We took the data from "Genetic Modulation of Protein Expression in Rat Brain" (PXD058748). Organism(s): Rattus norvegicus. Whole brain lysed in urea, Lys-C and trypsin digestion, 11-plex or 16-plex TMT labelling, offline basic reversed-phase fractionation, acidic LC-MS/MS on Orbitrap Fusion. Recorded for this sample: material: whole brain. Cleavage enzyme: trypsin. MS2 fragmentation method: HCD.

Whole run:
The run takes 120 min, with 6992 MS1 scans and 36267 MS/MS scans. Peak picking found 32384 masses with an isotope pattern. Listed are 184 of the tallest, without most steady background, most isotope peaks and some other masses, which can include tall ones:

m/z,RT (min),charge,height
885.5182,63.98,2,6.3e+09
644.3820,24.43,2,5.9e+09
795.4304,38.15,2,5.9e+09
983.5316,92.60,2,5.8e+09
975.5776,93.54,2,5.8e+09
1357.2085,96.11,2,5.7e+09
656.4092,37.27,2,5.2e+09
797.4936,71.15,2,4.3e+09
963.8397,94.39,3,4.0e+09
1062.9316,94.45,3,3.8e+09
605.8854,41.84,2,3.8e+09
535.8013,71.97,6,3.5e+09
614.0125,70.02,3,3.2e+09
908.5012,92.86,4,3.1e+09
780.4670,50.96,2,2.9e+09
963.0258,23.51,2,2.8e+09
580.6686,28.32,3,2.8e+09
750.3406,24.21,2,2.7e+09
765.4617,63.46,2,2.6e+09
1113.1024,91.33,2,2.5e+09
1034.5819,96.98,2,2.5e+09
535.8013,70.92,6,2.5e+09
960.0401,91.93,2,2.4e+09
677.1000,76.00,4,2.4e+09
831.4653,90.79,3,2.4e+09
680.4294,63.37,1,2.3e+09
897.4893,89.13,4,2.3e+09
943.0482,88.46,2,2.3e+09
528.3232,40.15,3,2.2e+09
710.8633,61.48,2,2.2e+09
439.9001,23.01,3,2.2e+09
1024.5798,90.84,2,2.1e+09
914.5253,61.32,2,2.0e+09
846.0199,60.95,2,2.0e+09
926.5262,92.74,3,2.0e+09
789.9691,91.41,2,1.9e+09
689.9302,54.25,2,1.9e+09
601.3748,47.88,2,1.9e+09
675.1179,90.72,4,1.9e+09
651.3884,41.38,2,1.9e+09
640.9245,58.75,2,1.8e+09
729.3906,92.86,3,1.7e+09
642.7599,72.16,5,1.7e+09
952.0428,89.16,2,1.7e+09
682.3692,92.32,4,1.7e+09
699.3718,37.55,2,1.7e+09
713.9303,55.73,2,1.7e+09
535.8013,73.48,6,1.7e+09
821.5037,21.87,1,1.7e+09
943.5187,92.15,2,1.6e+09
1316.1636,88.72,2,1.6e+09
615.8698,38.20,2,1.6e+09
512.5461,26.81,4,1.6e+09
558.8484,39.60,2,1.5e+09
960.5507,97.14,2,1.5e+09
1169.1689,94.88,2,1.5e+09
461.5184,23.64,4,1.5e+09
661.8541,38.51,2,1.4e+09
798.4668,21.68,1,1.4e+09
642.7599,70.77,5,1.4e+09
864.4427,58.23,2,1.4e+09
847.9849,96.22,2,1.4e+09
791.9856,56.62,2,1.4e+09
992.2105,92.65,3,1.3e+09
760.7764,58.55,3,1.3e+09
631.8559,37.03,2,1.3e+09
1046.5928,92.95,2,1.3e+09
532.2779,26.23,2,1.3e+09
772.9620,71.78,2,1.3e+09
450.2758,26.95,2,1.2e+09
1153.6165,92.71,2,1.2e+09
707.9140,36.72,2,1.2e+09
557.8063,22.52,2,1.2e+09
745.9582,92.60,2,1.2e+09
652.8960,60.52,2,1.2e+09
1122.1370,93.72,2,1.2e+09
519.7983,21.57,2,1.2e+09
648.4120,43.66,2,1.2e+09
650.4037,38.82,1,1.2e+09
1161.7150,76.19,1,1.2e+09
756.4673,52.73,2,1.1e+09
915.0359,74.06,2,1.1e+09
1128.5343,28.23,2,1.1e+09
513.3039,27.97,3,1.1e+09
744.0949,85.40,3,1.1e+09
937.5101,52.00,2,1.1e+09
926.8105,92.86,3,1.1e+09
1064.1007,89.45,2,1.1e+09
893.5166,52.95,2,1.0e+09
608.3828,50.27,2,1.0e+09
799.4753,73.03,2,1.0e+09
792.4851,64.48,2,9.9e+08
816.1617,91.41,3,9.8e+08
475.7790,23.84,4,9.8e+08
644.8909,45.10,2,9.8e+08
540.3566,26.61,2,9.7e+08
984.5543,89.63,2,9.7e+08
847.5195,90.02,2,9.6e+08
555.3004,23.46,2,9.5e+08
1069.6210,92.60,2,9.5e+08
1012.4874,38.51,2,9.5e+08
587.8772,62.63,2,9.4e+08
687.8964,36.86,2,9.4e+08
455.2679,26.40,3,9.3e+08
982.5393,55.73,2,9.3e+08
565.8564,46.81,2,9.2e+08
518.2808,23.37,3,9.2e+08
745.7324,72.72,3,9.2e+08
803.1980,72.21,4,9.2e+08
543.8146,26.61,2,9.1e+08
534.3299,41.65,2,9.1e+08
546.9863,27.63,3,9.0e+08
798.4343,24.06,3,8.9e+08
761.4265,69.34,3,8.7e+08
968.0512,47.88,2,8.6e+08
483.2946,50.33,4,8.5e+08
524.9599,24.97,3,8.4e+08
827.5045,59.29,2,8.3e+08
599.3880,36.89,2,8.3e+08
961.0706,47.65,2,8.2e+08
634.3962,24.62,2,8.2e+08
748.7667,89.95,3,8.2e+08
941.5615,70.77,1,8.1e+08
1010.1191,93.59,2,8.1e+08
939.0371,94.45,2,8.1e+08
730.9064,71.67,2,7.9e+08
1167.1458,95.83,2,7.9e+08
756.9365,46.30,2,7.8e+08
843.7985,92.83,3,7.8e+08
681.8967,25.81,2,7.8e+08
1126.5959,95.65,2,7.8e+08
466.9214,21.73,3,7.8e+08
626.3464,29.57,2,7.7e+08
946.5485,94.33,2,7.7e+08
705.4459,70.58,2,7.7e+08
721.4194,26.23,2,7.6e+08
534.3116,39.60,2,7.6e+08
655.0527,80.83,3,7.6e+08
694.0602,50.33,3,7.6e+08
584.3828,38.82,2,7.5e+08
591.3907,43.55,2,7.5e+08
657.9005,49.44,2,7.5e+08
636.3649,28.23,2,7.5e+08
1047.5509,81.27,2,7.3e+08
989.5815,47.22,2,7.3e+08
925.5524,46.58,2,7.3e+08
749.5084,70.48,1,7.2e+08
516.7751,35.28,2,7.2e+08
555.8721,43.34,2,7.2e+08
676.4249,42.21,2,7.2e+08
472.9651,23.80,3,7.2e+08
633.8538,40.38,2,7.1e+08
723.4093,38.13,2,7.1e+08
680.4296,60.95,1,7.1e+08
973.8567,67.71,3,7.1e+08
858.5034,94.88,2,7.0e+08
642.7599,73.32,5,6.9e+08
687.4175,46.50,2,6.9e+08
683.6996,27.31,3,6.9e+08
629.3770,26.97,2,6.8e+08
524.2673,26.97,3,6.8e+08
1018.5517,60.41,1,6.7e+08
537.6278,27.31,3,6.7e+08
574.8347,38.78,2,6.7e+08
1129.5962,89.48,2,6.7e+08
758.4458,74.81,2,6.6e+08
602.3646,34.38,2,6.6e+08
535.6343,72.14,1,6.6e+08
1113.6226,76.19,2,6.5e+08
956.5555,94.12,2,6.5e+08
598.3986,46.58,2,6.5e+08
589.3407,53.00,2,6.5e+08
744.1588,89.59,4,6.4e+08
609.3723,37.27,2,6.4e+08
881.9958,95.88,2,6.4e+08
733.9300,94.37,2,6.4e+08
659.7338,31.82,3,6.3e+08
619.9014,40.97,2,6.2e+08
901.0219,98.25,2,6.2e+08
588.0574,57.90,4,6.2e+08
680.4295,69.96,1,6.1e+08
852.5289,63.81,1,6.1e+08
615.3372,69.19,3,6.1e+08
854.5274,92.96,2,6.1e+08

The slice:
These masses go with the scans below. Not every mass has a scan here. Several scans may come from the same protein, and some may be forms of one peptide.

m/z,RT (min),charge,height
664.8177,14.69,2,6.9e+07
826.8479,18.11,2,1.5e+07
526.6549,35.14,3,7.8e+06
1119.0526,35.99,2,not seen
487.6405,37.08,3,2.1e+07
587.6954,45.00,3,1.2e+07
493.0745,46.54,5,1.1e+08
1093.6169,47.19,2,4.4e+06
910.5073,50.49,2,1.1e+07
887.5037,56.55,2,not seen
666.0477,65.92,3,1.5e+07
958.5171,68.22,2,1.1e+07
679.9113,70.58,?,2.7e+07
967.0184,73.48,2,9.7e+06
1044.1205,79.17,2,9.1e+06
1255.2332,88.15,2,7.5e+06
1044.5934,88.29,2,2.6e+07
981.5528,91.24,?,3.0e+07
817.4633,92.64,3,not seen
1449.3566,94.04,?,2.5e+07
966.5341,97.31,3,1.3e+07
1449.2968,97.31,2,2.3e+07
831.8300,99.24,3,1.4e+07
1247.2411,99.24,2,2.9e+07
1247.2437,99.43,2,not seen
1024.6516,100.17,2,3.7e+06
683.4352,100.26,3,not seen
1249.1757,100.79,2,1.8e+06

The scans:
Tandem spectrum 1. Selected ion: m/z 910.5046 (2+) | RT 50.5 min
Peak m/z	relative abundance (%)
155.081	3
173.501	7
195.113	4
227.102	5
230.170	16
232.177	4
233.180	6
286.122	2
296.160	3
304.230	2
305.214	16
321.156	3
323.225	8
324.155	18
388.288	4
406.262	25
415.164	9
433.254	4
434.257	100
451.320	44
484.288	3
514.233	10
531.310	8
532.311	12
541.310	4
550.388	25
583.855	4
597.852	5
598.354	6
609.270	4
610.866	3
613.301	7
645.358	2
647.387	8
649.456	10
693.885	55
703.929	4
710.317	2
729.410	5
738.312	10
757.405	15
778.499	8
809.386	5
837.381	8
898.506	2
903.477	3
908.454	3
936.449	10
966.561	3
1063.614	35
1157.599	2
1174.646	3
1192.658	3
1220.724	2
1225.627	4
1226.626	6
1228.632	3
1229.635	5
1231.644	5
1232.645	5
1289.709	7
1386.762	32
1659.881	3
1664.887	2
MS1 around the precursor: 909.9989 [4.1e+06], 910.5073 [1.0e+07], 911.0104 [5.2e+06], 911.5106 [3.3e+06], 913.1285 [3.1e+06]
Annotated peaks: y1 +K[TMTpro] = 451.320 | y2 +V = 550.388 | y3 +V = 649.456 | y4 +E = 778.499 | y6 +GM = 966.561 | y7 +P = 1063.614 | y7²⁺ = 532.311 | y8 +E = 1192.658 | y9 +P = 1289.709 | y9²⁺ = 645.358 | y10 +P = 1386.762 | y10²⁺ = 693.885 | b1 +[TMTpro]-E = 434.257 | b2 +P = 531.310 | b4 +PE = 757.405 | y8-H2O = 1174.646 | a1 = 406.262 | a4 = 729.410 | int(PG) = 155.081 | int(PP) = 195.113 | int(PE) = 227.102 | int(PGM) = 286.122 | int(PPE) = 324.155 | int(EPGM) = 415.164 | int(PGMEV) = 514.233 | int(PPEPGM) = 609.270 | int(PGMEVV) = 613.301 | cleaved tag = 305.214
Candidates:
1. [TMTpro]-EPPEPGMEVVK[TMTpro]: almost certain

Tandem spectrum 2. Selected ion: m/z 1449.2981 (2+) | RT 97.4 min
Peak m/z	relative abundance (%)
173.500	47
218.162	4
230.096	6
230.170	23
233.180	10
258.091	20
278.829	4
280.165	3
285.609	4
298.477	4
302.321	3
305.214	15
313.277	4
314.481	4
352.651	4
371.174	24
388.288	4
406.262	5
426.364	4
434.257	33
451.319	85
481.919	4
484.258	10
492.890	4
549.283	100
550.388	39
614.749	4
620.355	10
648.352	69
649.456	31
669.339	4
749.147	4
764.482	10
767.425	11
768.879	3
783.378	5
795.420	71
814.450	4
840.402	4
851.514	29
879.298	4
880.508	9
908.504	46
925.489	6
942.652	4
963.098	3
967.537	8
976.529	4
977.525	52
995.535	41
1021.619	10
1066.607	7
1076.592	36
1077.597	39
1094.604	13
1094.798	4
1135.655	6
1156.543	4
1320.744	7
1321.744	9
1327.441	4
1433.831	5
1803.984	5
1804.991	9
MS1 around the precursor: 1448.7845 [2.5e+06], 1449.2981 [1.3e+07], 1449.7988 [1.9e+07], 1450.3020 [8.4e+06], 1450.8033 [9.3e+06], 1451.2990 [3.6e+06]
Annotated peaks: y1 +K[TMTpro] = 451.319 | y2 +V = 550.388 | y3 +V = 649.456 | y4 +D = 764.482 | y5 +S = 851.514 | y7 +GI = 1021.619 | y8 +N = 1135.655 | y10 +GQ = 1320.744 | y11 +L = 1433.831 | y14 +PC[Carbamidomethyl]I = 1803.984 | b1 +[TMTpro]-E = 434.257 | b2 +D = 549.283 | b3 +V = 648.352 | b4 +F = 795.420 | b5 +L = 908.504 | b6 +S = 995.535 | b7 +V = 1094.604 | b6-H2O = 977.525 | b7-H2O = 1076.592 | a1 = 406.262 | a3 = 620.355 | a4 = 767.425 | a5 = 880.508 | a6 = 967.537 | a7 = 1066.607 | int(PC[Carbamidomethyl]-CO) = 230.096 | int(PC[Carbamidomethyl]) = 258.091 | int(PC[Carbamidomethyl]I) = 371.174 | int(PC[Carbamidomethyl]IL) = 484.258 | int(PC[Carbamidomethyl]ILGQ) = 669.339 | cleaved tag = 305.214 | b7-H2O+i = 1077.597 | y10+i = 1321.744 | y14+i = 1804.991
Candidates:
1. [TMTpro]-EDVFLSVPC[Carbamidomethyl]ILGQNGISDVVK[TMTpro]: almost certain

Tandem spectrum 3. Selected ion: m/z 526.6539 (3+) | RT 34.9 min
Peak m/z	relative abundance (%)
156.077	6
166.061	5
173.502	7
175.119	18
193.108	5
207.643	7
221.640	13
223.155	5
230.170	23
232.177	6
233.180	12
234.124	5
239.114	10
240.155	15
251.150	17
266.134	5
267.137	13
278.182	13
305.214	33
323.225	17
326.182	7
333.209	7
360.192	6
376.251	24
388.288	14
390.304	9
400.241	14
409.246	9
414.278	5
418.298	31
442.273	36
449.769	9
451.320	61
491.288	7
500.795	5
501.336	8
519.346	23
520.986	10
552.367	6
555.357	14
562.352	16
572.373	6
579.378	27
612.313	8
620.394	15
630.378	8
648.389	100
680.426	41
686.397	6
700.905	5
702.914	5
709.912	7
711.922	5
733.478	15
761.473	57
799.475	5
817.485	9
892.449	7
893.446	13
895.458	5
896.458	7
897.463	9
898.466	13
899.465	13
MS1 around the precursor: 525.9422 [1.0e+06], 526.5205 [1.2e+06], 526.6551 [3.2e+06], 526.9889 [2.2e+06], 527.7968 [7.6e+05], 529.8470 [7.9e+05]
Annotated peaks: y1 +K[TMTpro] = 451.320 | y2 +Q = 579.378 | y3 +T = 680.426 | y4 +H = 817.485 | y4²⁺ = 409.246 | b1 +[TMTpro]-L = 418.298 | b2 +T = 519.346 | b3 +E = 648.389 | b4 +L = 761.473 | b5²⁺ +H = 449.769 | y2-NH3 = 562.352 | y4-H2O = 799.475 | y4-H2O²⁺ = 400.241 | b2-H2O = 501.336 | b3-H2O = 630.378 | b6-H2O²⁺ = 491.288 | a1 = 390.304 | a3 = 620.394 | a4 = 733.478 | int(LH-CO) = 223.155 | int(HT) = 239.114 | int(LH) = 251.150 | cleaved tag = 305.214
Candidates:
1. [TMTpro]-LTELHTQK[TMTpro]: almost certain

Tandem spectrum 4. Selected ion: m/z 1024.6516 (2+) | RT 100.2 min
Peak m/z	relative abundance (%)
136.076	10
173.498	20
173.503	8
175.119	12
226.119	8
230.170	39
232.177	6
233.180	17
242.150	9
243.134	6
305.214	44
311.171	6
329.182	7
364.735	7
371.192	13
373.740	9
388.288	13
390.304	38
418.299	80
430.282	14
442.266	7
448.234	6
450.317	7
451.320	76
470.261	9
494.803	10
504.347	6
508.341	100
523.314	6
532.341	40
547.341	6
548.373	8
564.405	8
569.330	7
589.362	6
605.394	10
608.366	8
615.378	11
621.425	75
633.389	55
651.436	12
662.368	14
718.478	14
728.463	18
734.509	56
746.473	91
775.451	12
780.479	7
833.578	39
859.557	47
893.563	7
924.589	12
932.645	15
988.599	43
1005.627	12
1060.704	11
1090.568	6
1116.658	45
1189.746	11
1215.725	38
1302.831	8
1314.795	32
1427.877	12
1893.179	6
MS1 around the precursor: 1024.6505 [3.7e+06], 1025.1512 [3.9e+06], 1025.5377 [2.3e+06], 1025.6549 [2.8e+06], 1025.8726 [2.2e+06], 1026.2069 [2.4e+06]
Annotated peaks: y1 +K[TMTpro] = 451.320 | y2 +G = 508.341 | y3 +L = 621.425 | y4 +I = 734.509 | y5 +V = 833.578 | y6 +V = 932.645 | y7 +Q = 1060.704 | y8 +E = 1189.746 | y9 +L = 1302.831 | b1 +[TMTpro]-I = 418.299 | b2 +N = 532.341 | b3 +T = 633.389 | b4 +I = 746.473 | b5 +L = 859.557 | b6 +E = 988.599 | b7 +Q = 1116.658 | b8 +V = 1215.725 | b9 +V = 1314.795 | b10 +I = 1427.877 | b3-H2O = 615.378 | b4-H2O = 728.463 | a1 = 390.304 | a2 = 504.347 | a3 = 605.394 | a4 = 718.478 | int(LE) = 243.134 | int(NTI-H2O) = 311.171 | int(NTI) = 329.182 | int(LEQ) = 371.192 | int(NTIL) = 442.266 | int(LEQV) = 470.261 | cleaved tag = 305.214
Candidates:
1. [TMTpro]-INTILEQVVILGK[TMTpro]: almost certain

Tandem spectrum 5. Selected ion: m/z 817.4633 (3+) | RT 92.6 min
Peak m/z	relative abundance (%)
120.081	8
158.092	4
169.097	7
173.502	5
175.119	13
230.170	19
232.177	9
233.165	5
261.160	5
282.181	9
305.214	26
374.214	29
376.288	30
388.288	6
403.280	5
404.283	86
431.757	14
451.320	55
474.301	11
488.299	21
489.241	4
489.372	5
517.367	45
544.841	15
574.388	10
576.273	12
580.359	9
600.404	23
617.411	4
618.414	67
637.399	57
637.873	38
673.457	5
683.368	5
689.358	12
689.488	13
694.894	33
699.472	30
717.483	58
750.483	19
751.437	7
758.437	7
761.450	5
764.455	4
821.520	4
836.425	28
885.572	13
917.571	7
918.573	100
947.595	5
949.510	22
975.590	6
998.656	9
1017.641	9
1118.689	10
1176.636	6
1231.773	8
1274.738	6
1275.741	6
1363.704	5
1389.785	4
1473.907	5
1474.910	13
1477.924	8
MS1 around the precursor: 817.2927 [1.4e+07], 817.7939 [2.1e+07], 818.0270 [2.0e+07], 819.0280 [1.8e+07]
Annotated peaks: y1 +R = 175.119 | y3 +QA = 374.214 | y4 +D = 489.241 | y5 +S = 576.273 | y6 +L = 689.358 | y7 +F = 836.425 | y8 +I = 949.510 | y10 +NI = 1176.636 | b5²⁺ = 431.757 | b6 +I = 975.590 | b6²⁺ = 488.299 | b7²⁺ +I = 544.841 | b8²⁺ +A = 580.359 | b9 +D = 1274.738 | b9²⁺ = 637.873 | b10²⁺ +N = 694.894 | b11²⁺ +I = 751.437 | y1-NH3 = 158.092 | a6 = 947.595 | imm(F) = 120.081 | cleaved tag = 305.214 | b9+i = 1275.741
Candidates:
1. [TMTpro]-RQATTIIADNIIFLSDQAR: almost certain

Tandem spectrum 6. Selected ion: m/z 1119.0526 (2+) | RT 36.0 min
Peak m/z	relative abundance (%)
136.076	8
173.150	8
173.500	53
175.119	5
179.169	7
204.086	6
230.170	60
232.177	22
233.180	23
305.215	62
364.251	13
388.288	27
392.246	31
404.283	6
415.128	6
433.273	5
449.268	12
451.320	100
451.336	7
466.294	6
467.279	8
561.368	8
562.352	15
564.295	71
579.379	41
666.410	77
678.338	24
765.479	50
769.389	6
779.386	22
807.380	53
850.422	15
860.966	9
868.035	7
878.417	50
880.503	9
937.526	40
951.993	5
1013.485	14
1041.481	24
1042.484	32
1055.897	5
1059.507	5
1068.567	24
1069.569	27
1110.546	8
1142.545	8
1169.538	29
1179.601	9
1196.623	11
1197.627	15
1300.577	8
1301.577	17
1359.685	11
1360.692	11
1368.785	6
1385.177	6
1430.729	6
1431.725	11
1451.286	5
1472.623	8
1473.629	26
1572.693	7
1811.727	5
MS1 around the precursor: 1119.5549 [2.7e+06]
Annotated peaks: y1 +K[TMTpro] = 451.320 | y2 +Q = 579.379 | y3 +S = 666.410 | y4 +V = 765.479 | y5 +D = 880.503 | y6 +G = 937.526 | y7 +M = 1068.567 | y8 +Q = 1196.623 | y9 +Y = 1359.685 | y10 +A = 1430.729 | b1 +[TMTpro]-S = 392.246 | b2 +G = 449.268 | b3 +D = 564.295 | b4 +N = 678.338 | b5 +E = 807.380 | b6 +A = 878.417 | b7 +Y = 1041.481 | b8 +Q = 1169.538 | b9 +M = 1300.577 | b11 +GD = 1472.623 | y2-H2O = 561.368 | y2-NH3 = 562.352 | y8-NH3 = 1179.601 | a1 = 364.251 | a5 = 779.386 | a6 = 850.422 | a7 = 1013.485 | prec-NH3²⁺ = 1110.546 | imm(Y) = 136.076 | cleaved tag = 305.215 | y7+i = 1069.569 | y8+i = 1197.627 | y9+i = 1360.692 | y10+i = 1431.725
Candidates:
1. [TMTpro]-SGDNEAYQMGDVSQK[TMTpro]: almost certain

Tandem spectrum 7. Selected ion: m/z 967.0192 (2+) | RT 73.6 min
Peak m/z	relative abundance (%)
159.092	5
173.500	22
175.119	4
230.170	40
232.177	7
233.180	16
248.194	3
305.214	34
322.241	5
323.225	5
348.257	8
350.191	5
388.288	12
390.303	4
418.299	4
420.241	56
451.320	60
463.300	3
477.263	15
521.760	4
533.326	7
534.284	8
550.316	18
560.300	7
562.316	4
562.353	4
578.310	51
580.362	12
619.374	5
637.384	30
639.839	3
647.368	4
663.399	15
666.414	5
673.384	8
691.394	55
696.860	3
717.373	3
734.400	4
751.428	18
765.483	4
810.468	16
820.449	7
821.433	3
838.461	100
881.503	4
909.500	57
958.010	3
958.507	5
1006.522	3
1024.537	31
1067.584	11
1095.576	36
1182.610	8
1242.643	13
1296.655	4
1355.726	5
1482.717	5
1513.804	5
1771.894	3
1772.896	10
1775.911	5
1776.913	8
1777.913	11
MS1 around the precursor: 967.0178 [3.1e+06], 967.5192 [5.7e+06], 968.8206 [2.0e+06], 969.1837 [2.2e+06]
Annotated peaks: y1 +K[TMTpro] = 451.320 | y2 +E = 580.362 | y3 +G = 637.384 | y4 +N = 751.428 | y6 +WS = 1024.537 | y8 +FA = 1242.643 | y9 +L = 1355.726 | y11 +GT = 1513.804 | b1 +[TMTpro]-D = 420.241 | b2 +G = 477.263 | b3 +T = 578.310 | b4 +L = 691.394 | b5 +F = 838.461 | b6 +A = 909.500 | b7 +W = 1095.576 | b8 +S = 1182.610 | b9 +N = 1296.655 | b11 +GE = 1482.717 | y2-H2O = 562.353 | y3-H2O = 619.374 | y4-NH3 = 734.400 | y5-NH3 = 821.433 | y6-H2O = 1006.522 | b3-H2O = 560.300 | b4-H2O = 673.384 | b5-H2O = 820.449 | a3 = 550.316 | a4 = 663.399 | a5 = 810.468 | a6 = 881.503 | a7 = 1067.584 | prec-H2O²⁺ = 958.010 | prec-NH3²⁺ = 958.507 | imm(W) = 159.092 | cleaved tag = 305.214
Candidates:
1. [TMTpro]-DGTLFAWSNGEK[TMTpro]: almost certain

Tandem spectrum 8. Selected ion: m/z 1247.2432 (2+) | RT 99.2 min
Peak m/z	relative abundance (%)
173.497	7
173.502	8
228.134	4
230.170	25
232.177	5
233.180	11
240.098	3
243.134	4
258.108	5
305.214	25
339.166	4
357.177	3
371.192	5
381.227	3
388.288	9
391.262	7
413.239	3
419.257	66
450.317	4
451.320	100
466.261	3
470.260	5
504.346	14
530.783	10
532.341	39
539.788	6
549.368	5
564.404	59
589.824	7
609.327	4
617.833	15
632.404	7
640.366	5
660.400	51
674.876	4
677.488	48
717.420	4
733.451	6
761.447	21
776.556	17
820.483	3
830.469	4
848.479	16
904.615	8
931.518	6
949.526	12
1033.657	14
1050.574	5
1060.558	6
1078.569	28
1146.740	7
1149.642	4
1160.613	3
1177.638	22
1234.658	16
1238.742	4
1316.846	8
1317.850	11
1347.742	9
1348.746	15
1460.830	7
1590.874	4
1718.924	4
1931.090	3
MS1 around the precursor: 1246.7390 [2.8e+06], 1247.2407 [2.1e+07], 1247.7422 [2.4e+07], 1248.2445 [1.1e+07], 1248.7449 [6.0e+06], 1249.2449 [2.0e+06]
Annotated peaks: y1 +K[TMTpro] = 451.320 | y2 +L = 564.404 | y3 +L = 677.488 | y4 +V = 776.556 | y5 +Q = 904.615 | y6 +E = 1033.657 | y7 +I = 1146.740 | y9 +GL = 1316.846 | b1 +[TMTpro]-N = 419.257 | b2 +L = 532.341 | b3 +Q = 660.400 | b4 +T = 761.447 | b5 +S = 848.479 | b6 +T = 949.526 | b7 +E = 1078.569 | b8 +V = 1177.638 | b9 +G = 1234.658 | b10 +L = 1347.742 | b11 +I = 1460.830 | b5-H2O = 830.469 | b6-H2O = 931.518 | b7-H2O = 1060.558 | b8-NH3 = 1160.613 | a1 = 391.262 | a2 = 504.346 | a3 = 632.404 | a4 = 733.451 | a5 = 820.483 | a7 = 1050.574 | a8 = 1149.642 | int(QV) = 228.134 | int(EQ-H2O) = 240.098 | int(IE) = 243.134 | int(EQ) = 258.108 | int(EQV-H2O) = 339.166 | int(EQV) = 357.177 | int(IEQ) = 371.192 | int(GLIE) = 413.239 | int(IEQV) = 470.260 | cleaved tag = 305.214 | y9+i = 1317.850
Candidates:
1. [TMTpro]-NLQTSTEVGLIEQVLLK[TMTpro]: almost certain

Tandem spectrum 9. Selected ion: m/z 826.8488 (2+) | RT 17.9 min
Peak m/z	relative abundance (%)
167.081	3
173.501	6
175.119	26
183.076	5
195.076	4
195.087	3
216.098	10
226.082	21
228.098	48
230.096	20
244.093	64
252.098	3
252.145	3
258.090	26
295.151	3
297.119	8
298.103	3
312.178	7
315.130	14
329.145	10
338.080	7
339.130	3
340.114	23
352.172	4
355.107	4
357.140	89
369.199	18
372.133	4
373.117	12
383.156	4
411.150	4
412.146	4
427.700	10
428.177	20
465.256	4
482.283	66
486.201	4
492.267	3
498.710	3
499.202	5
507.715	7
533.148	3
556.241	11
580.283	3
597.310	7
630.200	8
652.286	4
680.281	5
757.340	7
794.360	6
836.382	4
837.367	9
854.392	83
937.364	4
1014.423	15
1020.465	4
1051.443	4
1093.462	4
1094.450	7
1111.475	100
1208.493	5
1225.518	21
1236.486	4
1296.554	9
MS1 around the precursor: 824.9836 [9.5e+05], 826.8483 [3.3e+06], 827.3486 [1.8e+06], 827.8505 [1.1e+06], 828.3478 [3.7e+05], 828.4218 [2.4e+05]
Annotated peaks: y1 +R = 175.119 | y2 +H = 312.178 | y3 +G = 369.199 | y4 +I = 482.283 | y5 +D = 597.310 | y6 +C[Carbamidomethyl] = 757.340 | y7 +P = 854.392 | y7²⁺ = 427.700 | y8 +C[Carbamidomethyl] = 1014.423 | y8²⁺ = 507.715 | y9 +P = 1111.475 | y9²⁺ = 556.241 | y10 +N = 1225.518 | y11 +A = 1296.554 | b2 +[Acetyl]-AN = 228.098 | b3 +E = 357.140 | b4 +A = 428.177 | y2-NH3 = 295.151 | y3-NH3 = 352.172 | y4-NH3 = 465.256 | y5-NH3 = 580.283 | y7-H2O = 836.382 | y7-NH3 = 837.367 | y8-H2O²⁺ = 498.710 | y8-NH3²⁺ = 499.202 | y9-H2O = 1093.462 | y9-NH3 = 1094.450 | y10-NH3 = 1208.493 | b3-H2O = 339.130 | b3-NH3 = 340.114 | b4-NH3 = 411.150 | a3 = 329.145 | int(GH) = 195.087 | int(NE-CO) = 216.098 | int(NE-H2O) = 226.082 | int(PC[Carbamidomethyl]-CO) = 230.096 | int(NE) = 244.093 | int(PC[Carbamidomethyl]) = 258.090 | int(NEA-H2O) = 297.119 | int(NEA) = 315.130 | int(NPC[Carbamidomethyl]) = 372.133 | int(PC[Carbamidomethyl]D) = 373.117 | int(PC[Carbamidomethyl]DI) = 486.201 | int(C[Carbamidomethyl]PC[Carbamidomethyl]D) = 533.148 | int(PC[Carbamidomethyl]PC[Carbamidomethyl]D) = 630.200 | int(PC[Carbamidomethyl]DIGH) = 680.281
Candidates:
1. [Acetyl]-ANEANPC[Carbamidomethyl]PC[Carbamidomethyl]DIGHR: almost certain

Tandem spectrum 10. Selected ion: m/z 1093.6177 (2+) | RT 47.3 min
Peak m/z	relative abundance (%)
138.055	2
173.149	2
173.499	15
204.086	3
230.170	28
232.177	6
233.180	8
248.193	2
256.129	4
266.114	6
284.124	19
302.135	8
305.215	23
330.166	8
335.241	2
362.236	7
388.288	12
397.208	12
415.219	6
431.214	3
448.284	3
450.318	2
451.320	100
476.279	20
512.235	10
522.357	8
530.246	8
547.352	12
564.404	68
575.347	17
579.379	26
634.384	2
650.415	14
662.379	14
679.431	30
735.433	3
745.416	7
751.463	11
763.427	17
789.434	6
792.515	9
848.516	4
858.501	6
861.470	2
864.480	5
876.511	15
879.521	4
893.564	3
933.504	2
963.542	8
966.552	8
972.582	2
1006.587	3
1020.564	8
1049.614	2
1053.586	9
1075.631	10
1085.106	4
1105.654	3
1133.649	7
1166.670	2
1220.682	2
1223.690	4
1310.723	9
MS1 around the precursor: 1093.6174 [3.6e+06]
Annotated peaks: y1 +K[TMTpro] = 451.320 | y2 +A = 522.357 | y3 +G = 579.379 | y4 +A = 650.415 | y5 +T = 751.463 | y6 +Q = 879.521 | y7 +S = 966.552 | y8 +S = 1053.586 | y9 +L = 1166.670 | y10 +G = 1223.690 | y11 +S = 1310.723 | b1 +[TMTpro]-G = 362.236 | b2 +N = 476.279 | b3 +V = 575.347 | b4 +S = 662.379 | b5 +T = 763.427 | b6 +I = 876.511 | b7 +S = 963.542 | b8 +G = 1020.564 | b9 +L = 1133.649 | b10 +S = 1220.682 | b5-H2O = 745.416 | b6-H2O = 858.501 | a2 = 448.284 | a3 = 547.352 | a4 = 634.384 | a5 = 735.433 | a6 = 848.516 | a9 = 1105.654 | prec-NH3²⁺ = 1085.106 | cleaved tag = 305.215
Candidates:
1. [TMTpro]-GNVSTISGLSSQTAGAK[TMTpro]: almost certain

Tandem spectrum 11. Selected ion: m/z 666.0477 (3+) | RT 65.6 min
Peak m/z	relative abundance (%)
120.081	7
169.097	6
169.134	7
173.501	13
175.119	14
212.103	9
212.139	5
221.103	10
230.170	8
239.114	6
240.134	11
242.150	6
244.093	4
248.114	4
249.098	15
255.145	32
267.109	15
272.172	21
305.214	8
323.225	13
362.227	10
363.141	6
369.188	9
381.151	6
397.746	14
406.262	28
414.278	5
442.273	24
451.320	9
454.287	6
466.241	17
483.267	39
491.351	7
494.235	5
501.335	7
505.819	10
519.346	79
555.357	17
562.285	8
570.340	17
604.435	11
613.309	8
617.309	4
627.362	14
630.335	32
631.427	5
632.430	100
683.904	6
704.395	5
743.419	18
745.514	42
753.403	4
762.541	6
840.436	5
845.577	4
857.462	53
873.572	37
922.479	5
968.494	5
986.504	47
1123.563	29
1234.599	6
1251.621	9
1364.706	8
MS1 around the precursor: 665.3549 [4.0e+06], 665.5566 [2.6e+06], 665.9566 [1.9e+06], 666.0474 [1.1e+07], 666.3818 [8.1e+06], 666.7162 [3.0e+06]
Annotated peaks: y1 +R = 175.119 | y2 +P = 272.172 | y4 +PN = 483.267 | y5 +F = 630.335 | y6 +I = 743.419 | y7 +N = 857.462 | y8 +E = 986.504 | y9 +H = 1123.563 | y9²⁺ = 562.285 | y10 +Q = 1251.621 | y11 +I = 1364.706 | b1 +[TMTpro]-T = 406.262 | b2 +I = 519.346 | b3 +I = 632.430 | b4 +I = 745.514 | b5 +Q = 873.572 | b6²⁺ +H = 505.819 | b7²⁺ +E = 570.340 | b8²⁺ +N = 627.362 | b9²⁺ +I = 683.904 | y2-NH3 = 255.145 | y3-NH3 = 369.188 | y4-NH3 = 466.241 | y5-NH3 = 613.309 | y7-NH3 = 840.436 | y8-H2O = 968.494 | y10-NH3 = 1234.599 | y10-H2O²⁺ = 617.309 | b2-H2O = 501.335 | a2 = 491.351 | a3 = 604.435 | a5 = 845.577 | int(PN) = 212.103 | int(HE-CO) = 239.114 | int(IQ) = 242.150 | int(EN) = 244.093 | int(HE-H2O) = 249.098 | int(HE) = 267.109 | int(HEN-H2O) = 363.141 | int(HEN) = 381.151 | int(HENI) = 494.235 | imm(F) = 120.081 | cleaved tag = 305.214
Candidates:
1. [TMTpro]-TIIIQHENIFPNPR: almost certain

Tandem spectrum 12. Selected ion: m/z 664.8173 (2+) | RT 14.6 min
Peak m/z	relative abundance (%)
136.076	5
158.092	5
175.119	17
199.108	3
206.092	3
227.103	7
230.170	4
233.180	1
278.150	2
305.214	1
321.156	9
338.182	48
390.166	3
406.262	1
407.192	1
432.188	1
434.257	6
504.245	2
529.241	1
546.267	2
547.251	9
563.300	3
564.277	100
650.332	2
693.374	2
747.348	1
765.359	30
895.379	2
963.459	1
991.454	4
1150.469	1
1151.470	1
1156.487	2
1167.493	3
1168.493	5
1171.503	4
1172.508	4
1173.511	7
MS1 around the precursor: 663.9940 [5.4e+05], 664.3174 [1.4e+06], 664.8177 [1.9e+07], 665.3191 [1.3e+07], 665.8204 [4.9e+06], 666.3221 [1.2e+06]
Annotated peaks: y1 +R = 175.119 | y2 +Y = 338.182 | y4 +PE = 564.277 | y7 +ESD = 895.379 | b1 +[TMTpro]-E = 434.257 | b2 +E = 563.300 | b3 +S = 650.332 | b4 +D = 765.359 | b6 +PE = 991.454 | y1-NH3 = 158.092 | y2-NH3 = 321.156 | y4-H2O = 546.267 | y4-NH3 = 547.251 | b4-H2O = 747.348 | a1 = 406.262 | a6 = 963.459 | int(PE-CO) = 199.108 | int(PE) = 227.103 | int(PEY) = 390.166 | imm(Y) = 136.076 | cleaved tag = 305.214
Candidates:
1. [TMTpro]-EESDPEYR: almost certain

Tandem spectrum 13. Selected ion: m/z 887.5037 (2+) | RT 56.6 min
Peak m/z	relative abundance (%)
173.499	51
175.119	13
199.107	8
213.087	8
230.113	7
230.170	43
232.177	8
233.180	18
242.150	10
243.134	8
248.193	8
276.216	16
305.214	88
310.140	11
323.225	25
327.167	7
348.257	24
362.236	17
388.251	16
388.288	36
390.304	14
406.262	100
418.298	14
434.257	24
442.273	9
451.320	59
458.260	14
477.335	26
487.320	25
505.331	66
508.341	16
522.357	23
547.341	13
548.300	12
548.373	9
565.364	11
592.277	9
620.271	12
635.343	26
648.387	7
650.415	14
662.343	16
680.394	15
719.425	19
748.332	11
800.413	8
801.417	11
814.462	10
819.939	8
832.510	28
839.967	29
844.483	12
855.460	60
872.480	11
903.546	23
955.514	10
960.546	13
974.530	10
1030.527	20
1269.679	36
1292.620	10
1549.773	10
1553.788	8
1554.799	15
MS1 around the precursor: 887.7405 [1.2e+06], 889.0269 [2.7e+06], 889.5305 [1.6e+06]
Annotated peaks: y1 +K[TMTpro] = 451.320 | y2 +A = 522.357 | y3 +Q = 650.415 | y5 +FY = 960.546 | y8 +PPD = 1269.679 | y8²⁺ = 635.343 | b1 +[TMTpro]-T = 406.262 | b2 +V = 505.331 | b5 +PPD = 814.462 | b2-H2O = 487.320 | a2 = 477.335 | int(PPD) = 310.140 | int(PPDFY) = 620.271 | int(PPDFYQ) = 748.332 | cleaved tag = 305.214
Candidates:
1. [TMTpro]-TVPPDFYQAK[TMTpro]: almost certain

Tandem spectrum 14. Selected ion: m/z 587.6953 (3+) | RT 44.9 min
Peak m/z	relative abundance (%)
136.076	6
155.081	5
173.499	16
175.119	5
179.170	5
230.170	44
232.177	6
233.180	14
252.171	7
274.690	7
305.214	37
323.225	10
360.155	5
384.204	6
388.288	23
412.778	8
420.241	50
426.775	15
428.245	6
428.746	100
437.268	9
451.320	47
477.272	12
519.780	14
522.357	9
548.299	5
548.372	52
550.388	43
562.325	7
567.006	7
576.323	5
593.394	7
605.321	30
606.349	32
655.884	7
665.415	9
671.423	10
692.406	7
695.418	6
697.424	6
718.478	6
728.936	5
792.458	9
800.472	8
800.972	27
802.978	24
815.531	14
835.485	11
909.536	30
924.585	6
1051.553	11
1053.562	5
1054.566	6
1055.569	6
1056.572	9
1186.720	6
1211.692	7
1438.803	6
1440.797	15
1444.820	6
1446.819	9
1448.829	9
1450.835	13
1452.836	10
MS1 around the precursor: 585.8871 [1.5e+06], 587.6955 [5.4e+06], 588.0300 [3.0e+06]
Annotated peaks: y1 +K[TMTpro] = 451.320 | y2 +V = 550.388 | y3 +D = 665.415 | y5 +PF = 909.536 | y6²⁺ +K[TMTpro] = 671.423 | b1 +[TMTpro]-D = 420.241 | b2²⁺ +K[TMTpro] = 426.775 | b5 +PFD = 1211.692 | b5²⁺ = 606.349 | b6²⁺ +V = 655.884 | int(PFD) = 360.155 | int(K[TMTpro]PFD) = 792.458 | cleaved tag = 305.214
Candidates:
1. [TMTpro]-DK[TMTpro]PFDVK[TMTpro]: almost certain

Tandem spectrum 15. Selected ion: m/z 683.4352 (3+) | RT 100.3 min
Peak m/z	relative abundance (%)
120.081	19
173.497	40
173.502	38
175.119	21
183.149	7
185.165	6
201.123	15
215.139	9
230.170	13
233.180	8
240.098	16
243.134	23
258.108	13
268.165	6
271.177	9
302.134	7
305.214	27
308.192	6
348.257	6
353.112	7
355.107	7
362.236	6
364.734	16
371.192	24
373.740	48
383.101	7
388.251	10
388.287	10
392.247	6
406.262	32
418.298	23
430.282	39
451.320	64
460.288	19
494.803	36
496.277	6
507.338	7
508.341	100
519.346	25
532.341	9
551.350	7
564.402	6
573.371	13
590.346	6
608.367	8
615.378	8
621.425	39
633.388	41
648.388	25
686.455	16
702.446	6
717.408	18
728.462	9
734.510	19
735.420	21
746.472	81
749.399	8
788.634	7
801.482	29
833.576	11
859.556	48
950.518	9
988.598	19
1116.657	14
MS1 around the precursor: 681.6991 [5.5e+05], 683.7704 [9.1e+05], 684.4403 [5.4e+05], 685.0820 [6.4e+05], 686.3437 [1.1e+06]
Same neutral mass as scan 4, at another charge and at about the same time. Shared peaks include that scan's b5, b6, b7, y1, y2, y3, y4 and y5.
Annotated peaks: y1 +K[TMTpro] = 451.320 | y2 +G = 508.341 | y3 +L = 621.425 | y4 +I = 734.510 | y5 +V = 833.576 | b1 +[TMTpro]-I = 418.298 | b2 +N = 532.341 | b3 +T = 633.388 | b4 +I = 746.472 | b5 +L = 859.556 | b6 +E = 988.598 | b7 +Q = 1116.657 | b3-H2O = 615.378 | b4-H2O = 728.462 | int(LEQ) = 371.192 | cleaved tag = 305.214
Candidates:
1. [TMTpro]-INTILEQVVILGK[TMTpro]: almost certain

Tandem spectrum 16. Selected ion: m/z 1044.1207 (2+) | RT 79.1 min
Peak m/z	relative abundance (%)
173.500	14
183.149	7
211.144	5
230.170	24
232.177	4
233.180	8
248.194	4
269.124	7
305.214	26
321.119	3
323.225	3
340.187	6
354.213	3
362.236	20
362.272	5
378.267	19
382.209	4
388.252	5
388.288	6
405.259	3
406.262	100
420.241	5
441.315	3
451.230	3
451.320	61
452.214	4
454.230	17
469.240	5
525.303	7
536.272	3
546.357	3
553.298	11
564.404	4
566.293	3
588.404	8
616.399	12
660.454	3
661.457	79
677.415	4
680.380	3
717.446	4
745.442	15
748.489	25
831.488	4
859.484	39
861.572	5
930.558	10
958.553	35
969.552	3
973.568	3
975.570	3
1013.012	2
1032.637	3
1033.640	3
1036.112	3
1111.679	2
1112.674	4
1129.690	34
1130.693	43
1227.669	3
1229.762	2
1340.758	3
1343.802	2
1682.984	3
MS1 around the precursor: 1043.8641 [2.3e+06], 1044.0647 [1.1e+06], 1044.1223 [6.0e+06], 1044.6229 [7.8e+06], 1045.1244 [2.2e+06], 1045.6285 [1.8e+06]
Annotated peaks: y1 +K[TMTpro] = 451.320 | y2 +I = 564.404 | y3 +P = 661.457 | y4 +S = 748.489 | y5 +L = 861.572 | y7 +GN = 1032.637 | y8 +P = 1129.690 | b1 +[TMTpro]-T = 406.262 | b3 +PL = 616.399 | b4 +E = 745.442 | b5 +N = 859.484 | b6 +V = 958.553 | y8-H2O = 1111.679 | a1 = 378.267 | a3 = 588.404 | a4 = 717.446 | a5 = 831.488 | a6 = 930.558 | int(PL-CO) = 183.149 | int(PL) = 211.144 | int(PGN) = 269.124 | int(PLE) = 340.187 | int(PGNL) = 382.209 | int(PLEN) = 454.230 | int(PGNLS) = 469.240 | int(PLENV) = 553.298 | int(PGNLSP) = 566.293 | cleaved tag = 305.214 | y7+i = 1033.640 | y8+i = 1130.693
Candidates:
1. [TMTpro]-TPLENVPGNLSPIK[TMTpro]: almost certain

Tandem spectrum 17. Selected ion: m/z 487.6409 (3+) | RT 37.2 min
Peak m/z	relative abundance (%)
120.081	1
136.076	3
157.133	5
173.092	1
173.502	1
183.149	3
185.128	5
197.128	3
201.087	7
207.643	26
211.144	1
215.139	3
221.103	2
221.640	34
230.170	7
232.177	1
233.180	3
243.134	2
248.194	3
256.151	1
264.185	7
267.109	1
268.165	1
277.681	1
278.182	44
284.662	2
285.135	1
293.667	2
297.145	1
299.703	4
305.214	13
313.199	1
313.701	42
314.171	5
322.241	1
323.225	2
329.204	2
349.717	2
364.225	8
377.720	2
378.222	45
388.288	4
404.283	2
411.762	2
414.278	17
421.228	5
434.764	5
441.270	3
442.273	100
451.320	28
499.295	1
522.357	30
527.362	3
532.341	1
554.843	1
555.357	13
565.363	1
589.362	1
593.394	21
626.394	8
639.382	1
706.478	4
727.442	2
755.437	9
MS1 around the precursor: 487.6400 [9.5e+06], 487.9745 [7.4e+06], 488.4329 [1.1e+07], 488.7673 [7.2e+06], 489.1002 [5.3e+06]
Annotated peaks: y1 +K[TMTpro] = 451.320 | y2 +A = 522.357 | y3 +A = 593.394 | y4 +L = 706.478 | b1 +[TMTpro]-H = 442.273 | b1²⁺ = 221.640 | b2 +L = 555.357 | b2²⁺ = 278.182 | b3 +A = 626.394 | b3²⁺ = 313.701 | b4 +E = 755.437 | b4²⁺ = 378.222 | b5²⁺ +L = 434.764 | a1 = 414.278 | a2 = 527.362 | a4 = 727.442 | int(LA-CO) = 157.133 | int(AE-CO) = 173.092 | int(LA) = 185.128 | int(AE) = 201.087 | int(EL-CO) = 215.139 | int(EL) = 243.134 | int(LAE) = 314.171 | cleaved tag = 305.214
Candidates:
1. [TMTpro]-HLAELAAK[TMTpro]: almost certain

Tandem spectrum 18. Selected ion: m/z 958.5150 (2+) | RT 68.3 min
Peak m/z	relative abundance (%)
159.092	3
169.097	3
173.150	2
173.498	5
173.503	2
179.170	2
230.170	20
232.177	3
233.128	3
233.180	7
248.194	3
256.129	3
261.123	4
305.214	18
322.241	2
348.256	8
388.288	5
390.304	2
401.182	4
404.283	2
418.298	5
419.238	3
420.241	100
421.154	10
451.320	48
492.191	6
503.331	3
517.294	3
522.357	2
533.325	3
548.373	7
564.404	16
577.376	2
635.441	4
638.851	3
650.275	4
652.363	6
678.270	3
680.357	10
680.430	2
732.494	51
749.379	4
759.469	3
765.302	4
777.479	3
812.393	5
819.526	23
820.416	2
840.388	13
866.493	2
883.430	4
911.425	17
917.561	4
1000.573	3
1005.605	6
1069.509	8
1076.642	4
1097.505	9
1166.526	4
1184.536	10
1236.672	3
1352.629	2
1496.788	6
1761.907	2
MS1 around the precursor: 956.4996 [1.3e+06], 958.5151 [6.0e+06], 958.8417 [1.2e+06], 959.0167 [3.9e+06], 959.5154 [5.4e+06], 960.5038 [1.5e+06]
Annotated peaks: y1 +K[TMTpro] = 451.320 | y2 +I = 564.404 | y3 +A = 635.441 | y4 +P = 732.494 | y5 +S = 819.526 | y6 +W = 1005.605 | y7 +A = 1076.642 | y8 +C[Carbamidomethyl] = 1236.672 | y10 +PY = 1496.788 | b1 +[TMTpro]-D = 420.241 | b2 +P = 517.294 | b3 +Y = 680.357 | b4 +C[Carbamidomethyl] = 840.388 | b5 +A = 911.425 | b6 +W = 1097.505 | b7 +S = 1184.536 | b9 +PA = 1352.629 | b7-H2O = 1166.526 | a3 = 652.363 | a4 = 812.393 | a5 = 883.430 | a6 = 1069.509 | int(PA) = 169.097 | int(PY-CO) = 233.128 | int(SPA) = 256.129 | int(PY) = 261.123 | int(PYC[Carbamidomethyl]) = 421.154 | int(PYC[Carbamidomethyl]A) = 492.191 | int(PYC[Carbamidomethyl]AW) = 678.270 | int(PYC[Carbamidomethyl]AWS) = 765.302 | imm(W) = 159.092 | cleaved tag = 305.214
Candidates:
1. [TMTpro]-DPYC[Carbamidomethyl]AWSPAIK[TMTpro]: almost certain

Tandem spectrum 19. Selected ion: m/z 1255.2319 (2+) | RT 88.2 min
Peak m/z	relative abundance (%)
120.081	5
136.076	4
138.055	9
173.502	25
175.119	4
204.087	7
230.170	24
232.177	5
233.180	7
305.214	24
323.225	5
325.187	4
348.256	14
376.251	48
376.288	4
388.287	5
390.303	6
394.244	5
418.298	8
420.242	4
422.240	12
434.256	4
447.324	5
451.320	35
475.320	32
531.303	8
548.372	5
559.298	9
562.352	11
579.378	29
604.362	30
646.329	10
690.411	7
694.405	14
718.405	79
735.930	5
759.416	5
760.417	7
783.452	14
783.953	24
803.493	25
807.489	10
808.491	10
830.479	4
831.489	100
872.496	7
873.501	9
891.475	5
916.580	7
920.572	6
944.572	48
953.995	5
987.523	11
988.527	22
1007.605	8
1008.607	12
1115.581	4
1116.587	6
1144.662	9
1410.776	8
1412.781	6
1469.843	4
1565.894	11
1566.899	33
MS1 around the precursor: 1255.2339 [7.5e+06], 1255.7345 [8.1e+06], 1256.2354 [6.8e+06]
Annotated peaks: y1 +K[TMTpro] = 451.320 | y2 +Q = 579.378 | y3 +D = 694.405 | y4 +L = 807.489 | y5 +L = 920.572 | y6 +S = 1007.605 | y7 +H = 1144.662 | y11 = 1565.894 | y11²⁺ = 783.452 | b1 +[TMTpro]-A = 376.251 | b2 +V = 475.320 | b3 +E = 604.362 | b4 +N = 718.405 | b5 +L = 831.489 | b6 +I = 944.572 | y2-NH3 = 562.352 | a1 = 348.256 | a2 = 447.324 | a4 = 690.411 | a5 = 803.493 | a6 = 916.580 | int(PVQ) = 325.187 | int(PPVQ) = 422.240 | int(PPVQH) = 559.298 | int(PPVQHS) = 646.329 | cleaved tag = 305.214 | y11²⁺+i = 783.953 | y4+i = 808.491
Candidates:
1. [TMTpro]-AVENLIPPVQHSLLDQK[TMTpro]: almost certain

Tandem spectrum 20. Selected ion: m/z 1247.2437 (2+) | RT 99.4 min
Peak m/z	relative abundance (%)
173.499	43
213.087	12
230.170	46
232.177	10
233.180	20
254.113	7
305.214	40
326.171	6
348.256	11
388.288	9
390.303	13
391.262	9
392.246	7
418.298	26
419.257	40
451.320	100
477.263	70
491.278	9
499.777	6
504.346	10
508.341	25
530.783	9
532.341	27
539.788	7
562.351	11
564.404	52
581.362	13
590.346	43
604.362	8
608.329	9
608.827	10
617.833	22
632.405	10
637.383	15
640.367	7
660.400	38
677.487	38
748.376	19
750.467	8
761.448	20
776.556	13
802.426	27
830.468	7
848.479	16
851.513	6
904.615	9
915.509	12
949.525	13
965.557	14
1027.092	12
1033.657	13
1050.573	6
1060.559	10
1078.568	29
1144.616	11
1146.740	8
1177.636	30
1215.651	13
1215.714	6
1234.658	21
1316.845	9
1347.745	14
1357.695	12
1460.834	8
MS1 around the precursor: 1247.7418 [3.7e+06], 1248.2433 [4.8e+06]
Same precursor as scan 8 and at about the same time. Recurring here: scan 8's y1, y2, y3, y4, y5, y6, y7 and y9.
Annotated peaks: y1 +K[TMTpro] = 451.320 | y2 +L = 564.404 | y3 +L = 677.487 | y4 +V = 776.556 | y5 +Q = 904.615 | y6 +E = 1033.657 | y7 +I = 1146.740 | y9 +GL = 1316.845 | b1 +[TMTpro]-N = 419.257 | b2 +L = 532.341 | b3 +Q = 660.400 | b4 +T = 761.448 | b5 +S = 848.479 | b6 +T = 949.525 | b7 +E = 1078.568 | b8 +V = 1177.636 | b9 +G = 1234.658 | b10 +L = 1347.745 | b11 +I = 1460.834 | b5-H2O = 830.468 | b7-H2O = 1060.559 | a1 = 391.262 | a2 = 504.346 | a3 = 632.405 | a7 = 1050.573 | cleaved tag = 305.214
Candidates:
1. [TMTpro]-NLQTSTEVGLIEQVLLK[TMTpro]: almost certain

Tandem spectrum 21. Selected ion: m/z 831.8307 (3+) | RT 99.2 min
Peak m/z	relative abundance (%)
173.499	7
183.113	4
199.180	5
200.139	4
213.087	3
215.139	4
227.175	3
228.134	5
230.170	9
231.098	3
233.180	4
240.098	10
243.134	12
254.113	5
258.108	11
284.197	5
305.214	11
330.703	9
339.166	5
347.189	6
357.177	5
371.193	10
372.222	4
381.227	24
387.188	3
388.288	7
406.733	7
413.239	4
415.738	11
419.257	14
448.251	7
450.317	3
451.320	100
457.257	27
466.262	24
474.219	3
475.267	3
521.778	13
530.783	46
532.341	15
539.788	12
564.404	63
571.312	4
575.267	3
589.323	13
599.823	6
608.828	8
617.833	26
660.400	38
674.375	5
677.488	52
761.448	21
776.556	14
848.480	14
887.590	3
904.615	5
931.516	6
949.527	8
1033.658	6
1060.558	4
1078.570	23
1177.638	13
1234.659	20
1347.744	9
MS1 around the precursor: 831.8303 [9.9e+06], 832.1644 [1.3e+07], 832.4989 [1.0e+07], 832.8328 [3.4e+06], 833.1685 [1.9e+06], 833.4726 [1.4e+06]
Same neutral mass as scan 8, at another charge and at about the same time. Shared peaks include scan 8's b9, b10, y1, y2, y3, y4, y5 and y6.
Annotated peaks: y1 +K[TMTpro] = 451.320 | y2 +L = 564.404 | y3 +L = 677.488 | y4 +V = 776.556 | y5 +Q = 904.615 | y6 +E = 1033.658 | b1 +[TMTpro]-N = 419.257 | b2 +L = 532.341 | b3 +Q = 660.400 | b4 +T = 761.448 | b5 +S = 848.480 | b6 +T = 949.527 | b7 +E = 1078.570 | b8 +V = 1177.638 | b9 +G = 1234.659 | b10 +L = 1347.744 | y5-NH3 = 887.590 | b6-H2O = 931.516 | b7-H2O = 1060.558 | int(LI-CO) = 199.180 | int(QV-CO) = 200.139 | int(TE-H2O) = 213.087 | int(IE-CO) = 215.139 | int(LI) = 227.175 | int(QV) = 228.134 | int(TE) = 231.098 | int(EQ-H2O) = 240.098 | int(IE) = 243.134 | int(EQ) = 258.108 | int(GLI) = 284.197 | int(EQV-H2O) = 339.166 | int(EQV) = 357.177 | int(IEQ) = 371.193 | int(TEVG) = 387.188 | int(GLIE) = 413.239 | cleaved tag = 305.214
Candidates:
1. [TMTpro]-NLQTSTEVGLIEQVLLK[TMTpro]: almost certain

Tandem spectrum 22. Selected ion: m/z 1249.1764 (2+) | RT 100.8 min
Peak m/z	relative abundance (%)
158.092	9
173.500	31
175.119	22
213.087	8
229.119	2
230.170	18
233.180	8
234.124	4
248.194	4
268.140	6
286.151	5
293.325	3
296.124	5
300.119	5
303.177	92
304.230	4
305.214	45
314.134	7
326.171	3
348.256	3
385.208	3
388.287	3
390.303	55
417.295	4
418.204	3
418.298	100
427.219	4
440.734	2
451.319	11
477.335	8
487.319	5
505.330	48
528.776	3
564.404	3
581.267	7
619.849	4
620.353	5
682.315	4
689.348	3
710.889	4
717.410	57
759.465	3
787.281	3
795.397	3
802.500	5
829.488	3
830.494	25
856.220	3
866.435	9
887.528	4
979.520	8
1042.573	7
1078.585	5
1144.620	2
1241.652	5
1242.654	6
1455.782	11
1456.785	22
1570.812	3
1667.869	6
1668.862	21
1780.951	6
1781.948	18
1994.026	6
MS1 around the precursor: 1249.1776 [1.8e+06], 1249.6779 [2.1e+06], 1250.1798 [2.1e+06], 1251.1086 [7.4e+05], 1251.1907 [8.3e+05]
Annotated peaks: y1 +R = 175.119 | y3 +GA = 303.177 | y4 +D = 418.204 | y5 +Y = 581.267 | y6 +T = 682.315 | y7 +L = 795.397 | y8 +A = 866.435 | y9 +L = 979.520 | y10 +V = 1078.585 | y11 +Y = 1241.652 | y13 +TI = 1455.782 | y14 +D = 1570.812 | y15 +P = 1667.869 | y16 +L = 1780.951 | b1 +[TMTpro]-I = 418.298 | b2 +S = 505.330 | b4 +PD = 717.410 | b5 +L = 830.494 | b7 +PD = 1042.573 | y1-NH3 = 158.092 | y3-NH3 = 286.151 | b2-H2O = 487.319 | a1 = 390.303 | a2 = 477.335 | a5 = 802.500 | int(PD) = 213.087 | int(DL) = 229.119 | int(PDT-H2O) = 296.124 | int(SPD) = 300.119 | int(PDT) = 314.134 | int(PDL) = 326.171 | int(LPDT) = 427.219 | int(PDTIYV) = 689.348 | cleaved tag = 305.214 | y11+i = 1242.654
Candidates:
1. [TMTpro]-ISPDLPDTIYVLALTYDGAR: almost certain

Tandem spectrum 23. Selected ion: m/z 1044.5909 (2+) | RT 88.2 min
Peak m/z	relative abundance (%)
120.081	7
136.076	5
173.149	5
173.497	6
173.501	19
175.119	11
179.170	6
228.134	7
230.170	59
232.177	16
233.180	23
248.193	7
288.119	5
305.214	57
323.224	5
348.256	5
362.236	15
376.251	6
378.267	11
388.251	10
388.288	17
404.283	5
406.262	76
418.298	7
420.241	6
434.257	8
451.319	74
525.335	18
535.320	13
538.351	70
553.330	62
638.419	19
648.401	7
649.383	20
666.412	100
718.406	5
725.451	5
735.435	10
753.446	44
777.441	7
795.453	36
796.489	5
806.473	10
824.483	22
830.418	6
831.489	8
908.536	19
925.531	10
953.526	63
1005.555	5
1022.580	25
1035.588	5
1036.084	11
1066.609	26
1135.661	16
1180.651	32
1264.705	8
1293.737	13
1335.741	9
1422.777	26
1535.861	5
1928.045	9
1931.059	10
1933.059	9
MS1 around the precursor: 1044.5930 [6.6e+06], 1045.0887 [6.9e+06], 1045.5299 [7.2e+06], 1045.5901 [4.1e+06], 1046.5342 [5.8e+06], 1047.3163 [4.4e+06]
Annotated peaks: y1 +K[TMTpro] = 451.319 | y2 +S = 538.351 | y4 +EQ = 795.453 | y5 +L = 908.536 | y6 +N = 1022.580 | y7 +L = 1135.661 | y8 +E = 1264.705 | y9 +A = 1335.741 | y11 +LS = 1535.861 | b1 +[TMTpro]-T = 406.262 | b2 +F = 553.330 | b3 +L = 666.412 | b4 +S = 753.446 | b5 +A = 824.483 | b6 +E = 953.526 | b7 +L = 1066.609 | b8 +N = 1180.651 | b9 +L = 1293.737 | b10 +E = 1422.777 | y3-NH3 = 649.383 | y4-H2O = 777.441 | y6-NH3 = 1005.555 | b2-H2O = 535.320 | b3-H2O = 648.401 | b4-H2O = 735.435 | b5-H2O = 806.473 | a1 = 378.267 | a2 = 525.335 | a3 = 638.419 | a4 = 725.451 | a5 = 796.489 | a6 = 925.531 | prec-H2O²⁺ = 1035.588 | prec-NH3²⁺ = 1036.084 | int(LN) = 228.134 | int(SAE) = 288.119 | imm(F) = 120.081 | cleaved tag = 305.214
Candidates:
1. [TMTpro]-TFLSAELNLEQSK[TMTpro]: almost certain

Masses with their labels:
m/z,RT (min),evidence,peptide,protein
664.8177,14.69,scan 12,[TMTpro]-EESDPEYR,Wdr7
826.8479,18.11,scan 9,[Acetyl]-ANEANPC[Carbamidomethyl]PC[Carbamidomethyl]DIGHR,Cmbl
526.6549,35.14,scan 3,[TMTpro]-LTELHTQK[TMTpro],Cdc42bpa
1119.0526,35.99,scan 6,[TMTpro]-SGDNEAYQMGDVSQK[TMTpro],Ssbp1
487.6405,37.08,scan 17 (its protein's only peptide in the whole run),[TMTpro]-HLAELAAK[TMTpro],Shisa9 (rests on one peptide)
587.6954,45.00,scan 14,[TMTpro]-DK[TMTpro]PFDVK[TMTpro],Sema4d
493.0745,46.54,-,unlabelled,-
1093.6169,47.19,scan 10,[TMTpro]-GNVSTISGLSSQTAGAK[TMTpro],Nbea
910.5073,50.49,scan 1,[TMTpro]-EPPEPGMEVVK[TMTpro],Pfas
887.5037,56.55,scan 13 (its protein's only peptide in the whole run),[TMTpro]-TVPPDFYQAK[TMTpro],Grm3 (rests on one peptide)
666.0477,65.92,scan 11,[TMTpro]-TIIIQHENIFPNPR,Srgap2
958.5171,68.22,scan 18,[TMTpro]-DPYC[Carbamidomethyl]AWSPAIK[TMTpro],Sema4d
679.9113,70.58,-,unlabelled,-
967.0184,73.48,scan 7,[TMTpro]-DGTLFAWSNGEK[TMTpro],Eif2a
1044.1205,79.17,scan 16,[TMTpro]-TPLENVPGNLSPIK[TMTpro],Nbea
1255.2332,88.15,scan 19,[TMTpro]-AVENLIPPVQHSLLDQK[TMTpro],Wdr7
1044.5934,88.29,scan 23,[TMTpro]-TFLSAELNLEQSK[TMTpro],Srgap2
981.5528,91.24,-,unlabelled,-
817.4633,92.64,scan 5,[TMTpro]-RQATTIIADNIIFLSDQAR,Ssbp1
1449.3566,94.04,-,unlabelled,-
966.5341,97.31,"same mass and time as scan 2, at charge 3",[TMTpro]-EDVFLSVPC[Carbamidomethyl]ILGQNGISDVVK[TMTpro],Ldha
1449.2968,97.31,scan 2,[TMTpro]-EDVFLSVPC[Carbamidomethyl]ILGQNGISDVVK[TMTpro],Ldha
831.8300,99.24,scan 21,[TMTpro]-NLQTSTEVGLIEQVLLK[TMTpro],Nbea
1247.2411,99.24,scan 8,[TMTpro]-NLQTSTEVGLIEQVLLK[TMTpro],Nbea
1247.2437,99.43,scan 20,[TMTpro]-NLQTSTEVGLIEQVLLK[TMTpro],Nbea
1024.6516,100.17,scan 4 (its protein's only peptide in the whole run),[TMTpro]-INTILEQVVILGK[TMTpro],Gria3 (rests on one peptide)
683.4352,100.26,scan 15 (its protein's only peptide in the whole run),[TMTpro]-INTILEQVVILGK[TMTpro],Gria3 (rests on one peptide)
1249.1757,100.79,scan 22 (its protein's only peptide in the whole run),[TMTpro]-ISPDLPDTIYVLALTYDGAR,Gpr37 (rests on one peptide)

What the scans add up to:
- Scans 5 and 6: 2 peptides of Single-stranded DNA-binding protein, mitochondrial (Ssbp1, P28042). These scans cover residues 67-81 and 127-145 of its 151 residues.
- Scans 8, 10, 16, 20 and 21: 3 peptides of Neurobeachin (Nbea, A0A8I6AP41). These scans cover residues 142-158, 971-987 and 1508-1521 of its 2956 residues.
- Scans 11 and 23: 2 peptides of SLIT-ROBO Rho GTPase-activating protein 2 (Srgap2, D4A208). These scans cover residues 294-306 and 670-683 of its 1071 residues.
- Scans 12 and 19: 2 peptides of WD repeat-containing protein 7 (Wdr7, Q9ERH3). These scans cover residues 303-319 and 774-781 of its 1488 residues.
- Scans 14 and 18: 2 peptides of Semaphorin-4D (Sema4d, A0A8I6G5Q1). These scans cover residues 517-527 and 843-849 of its 862 residues.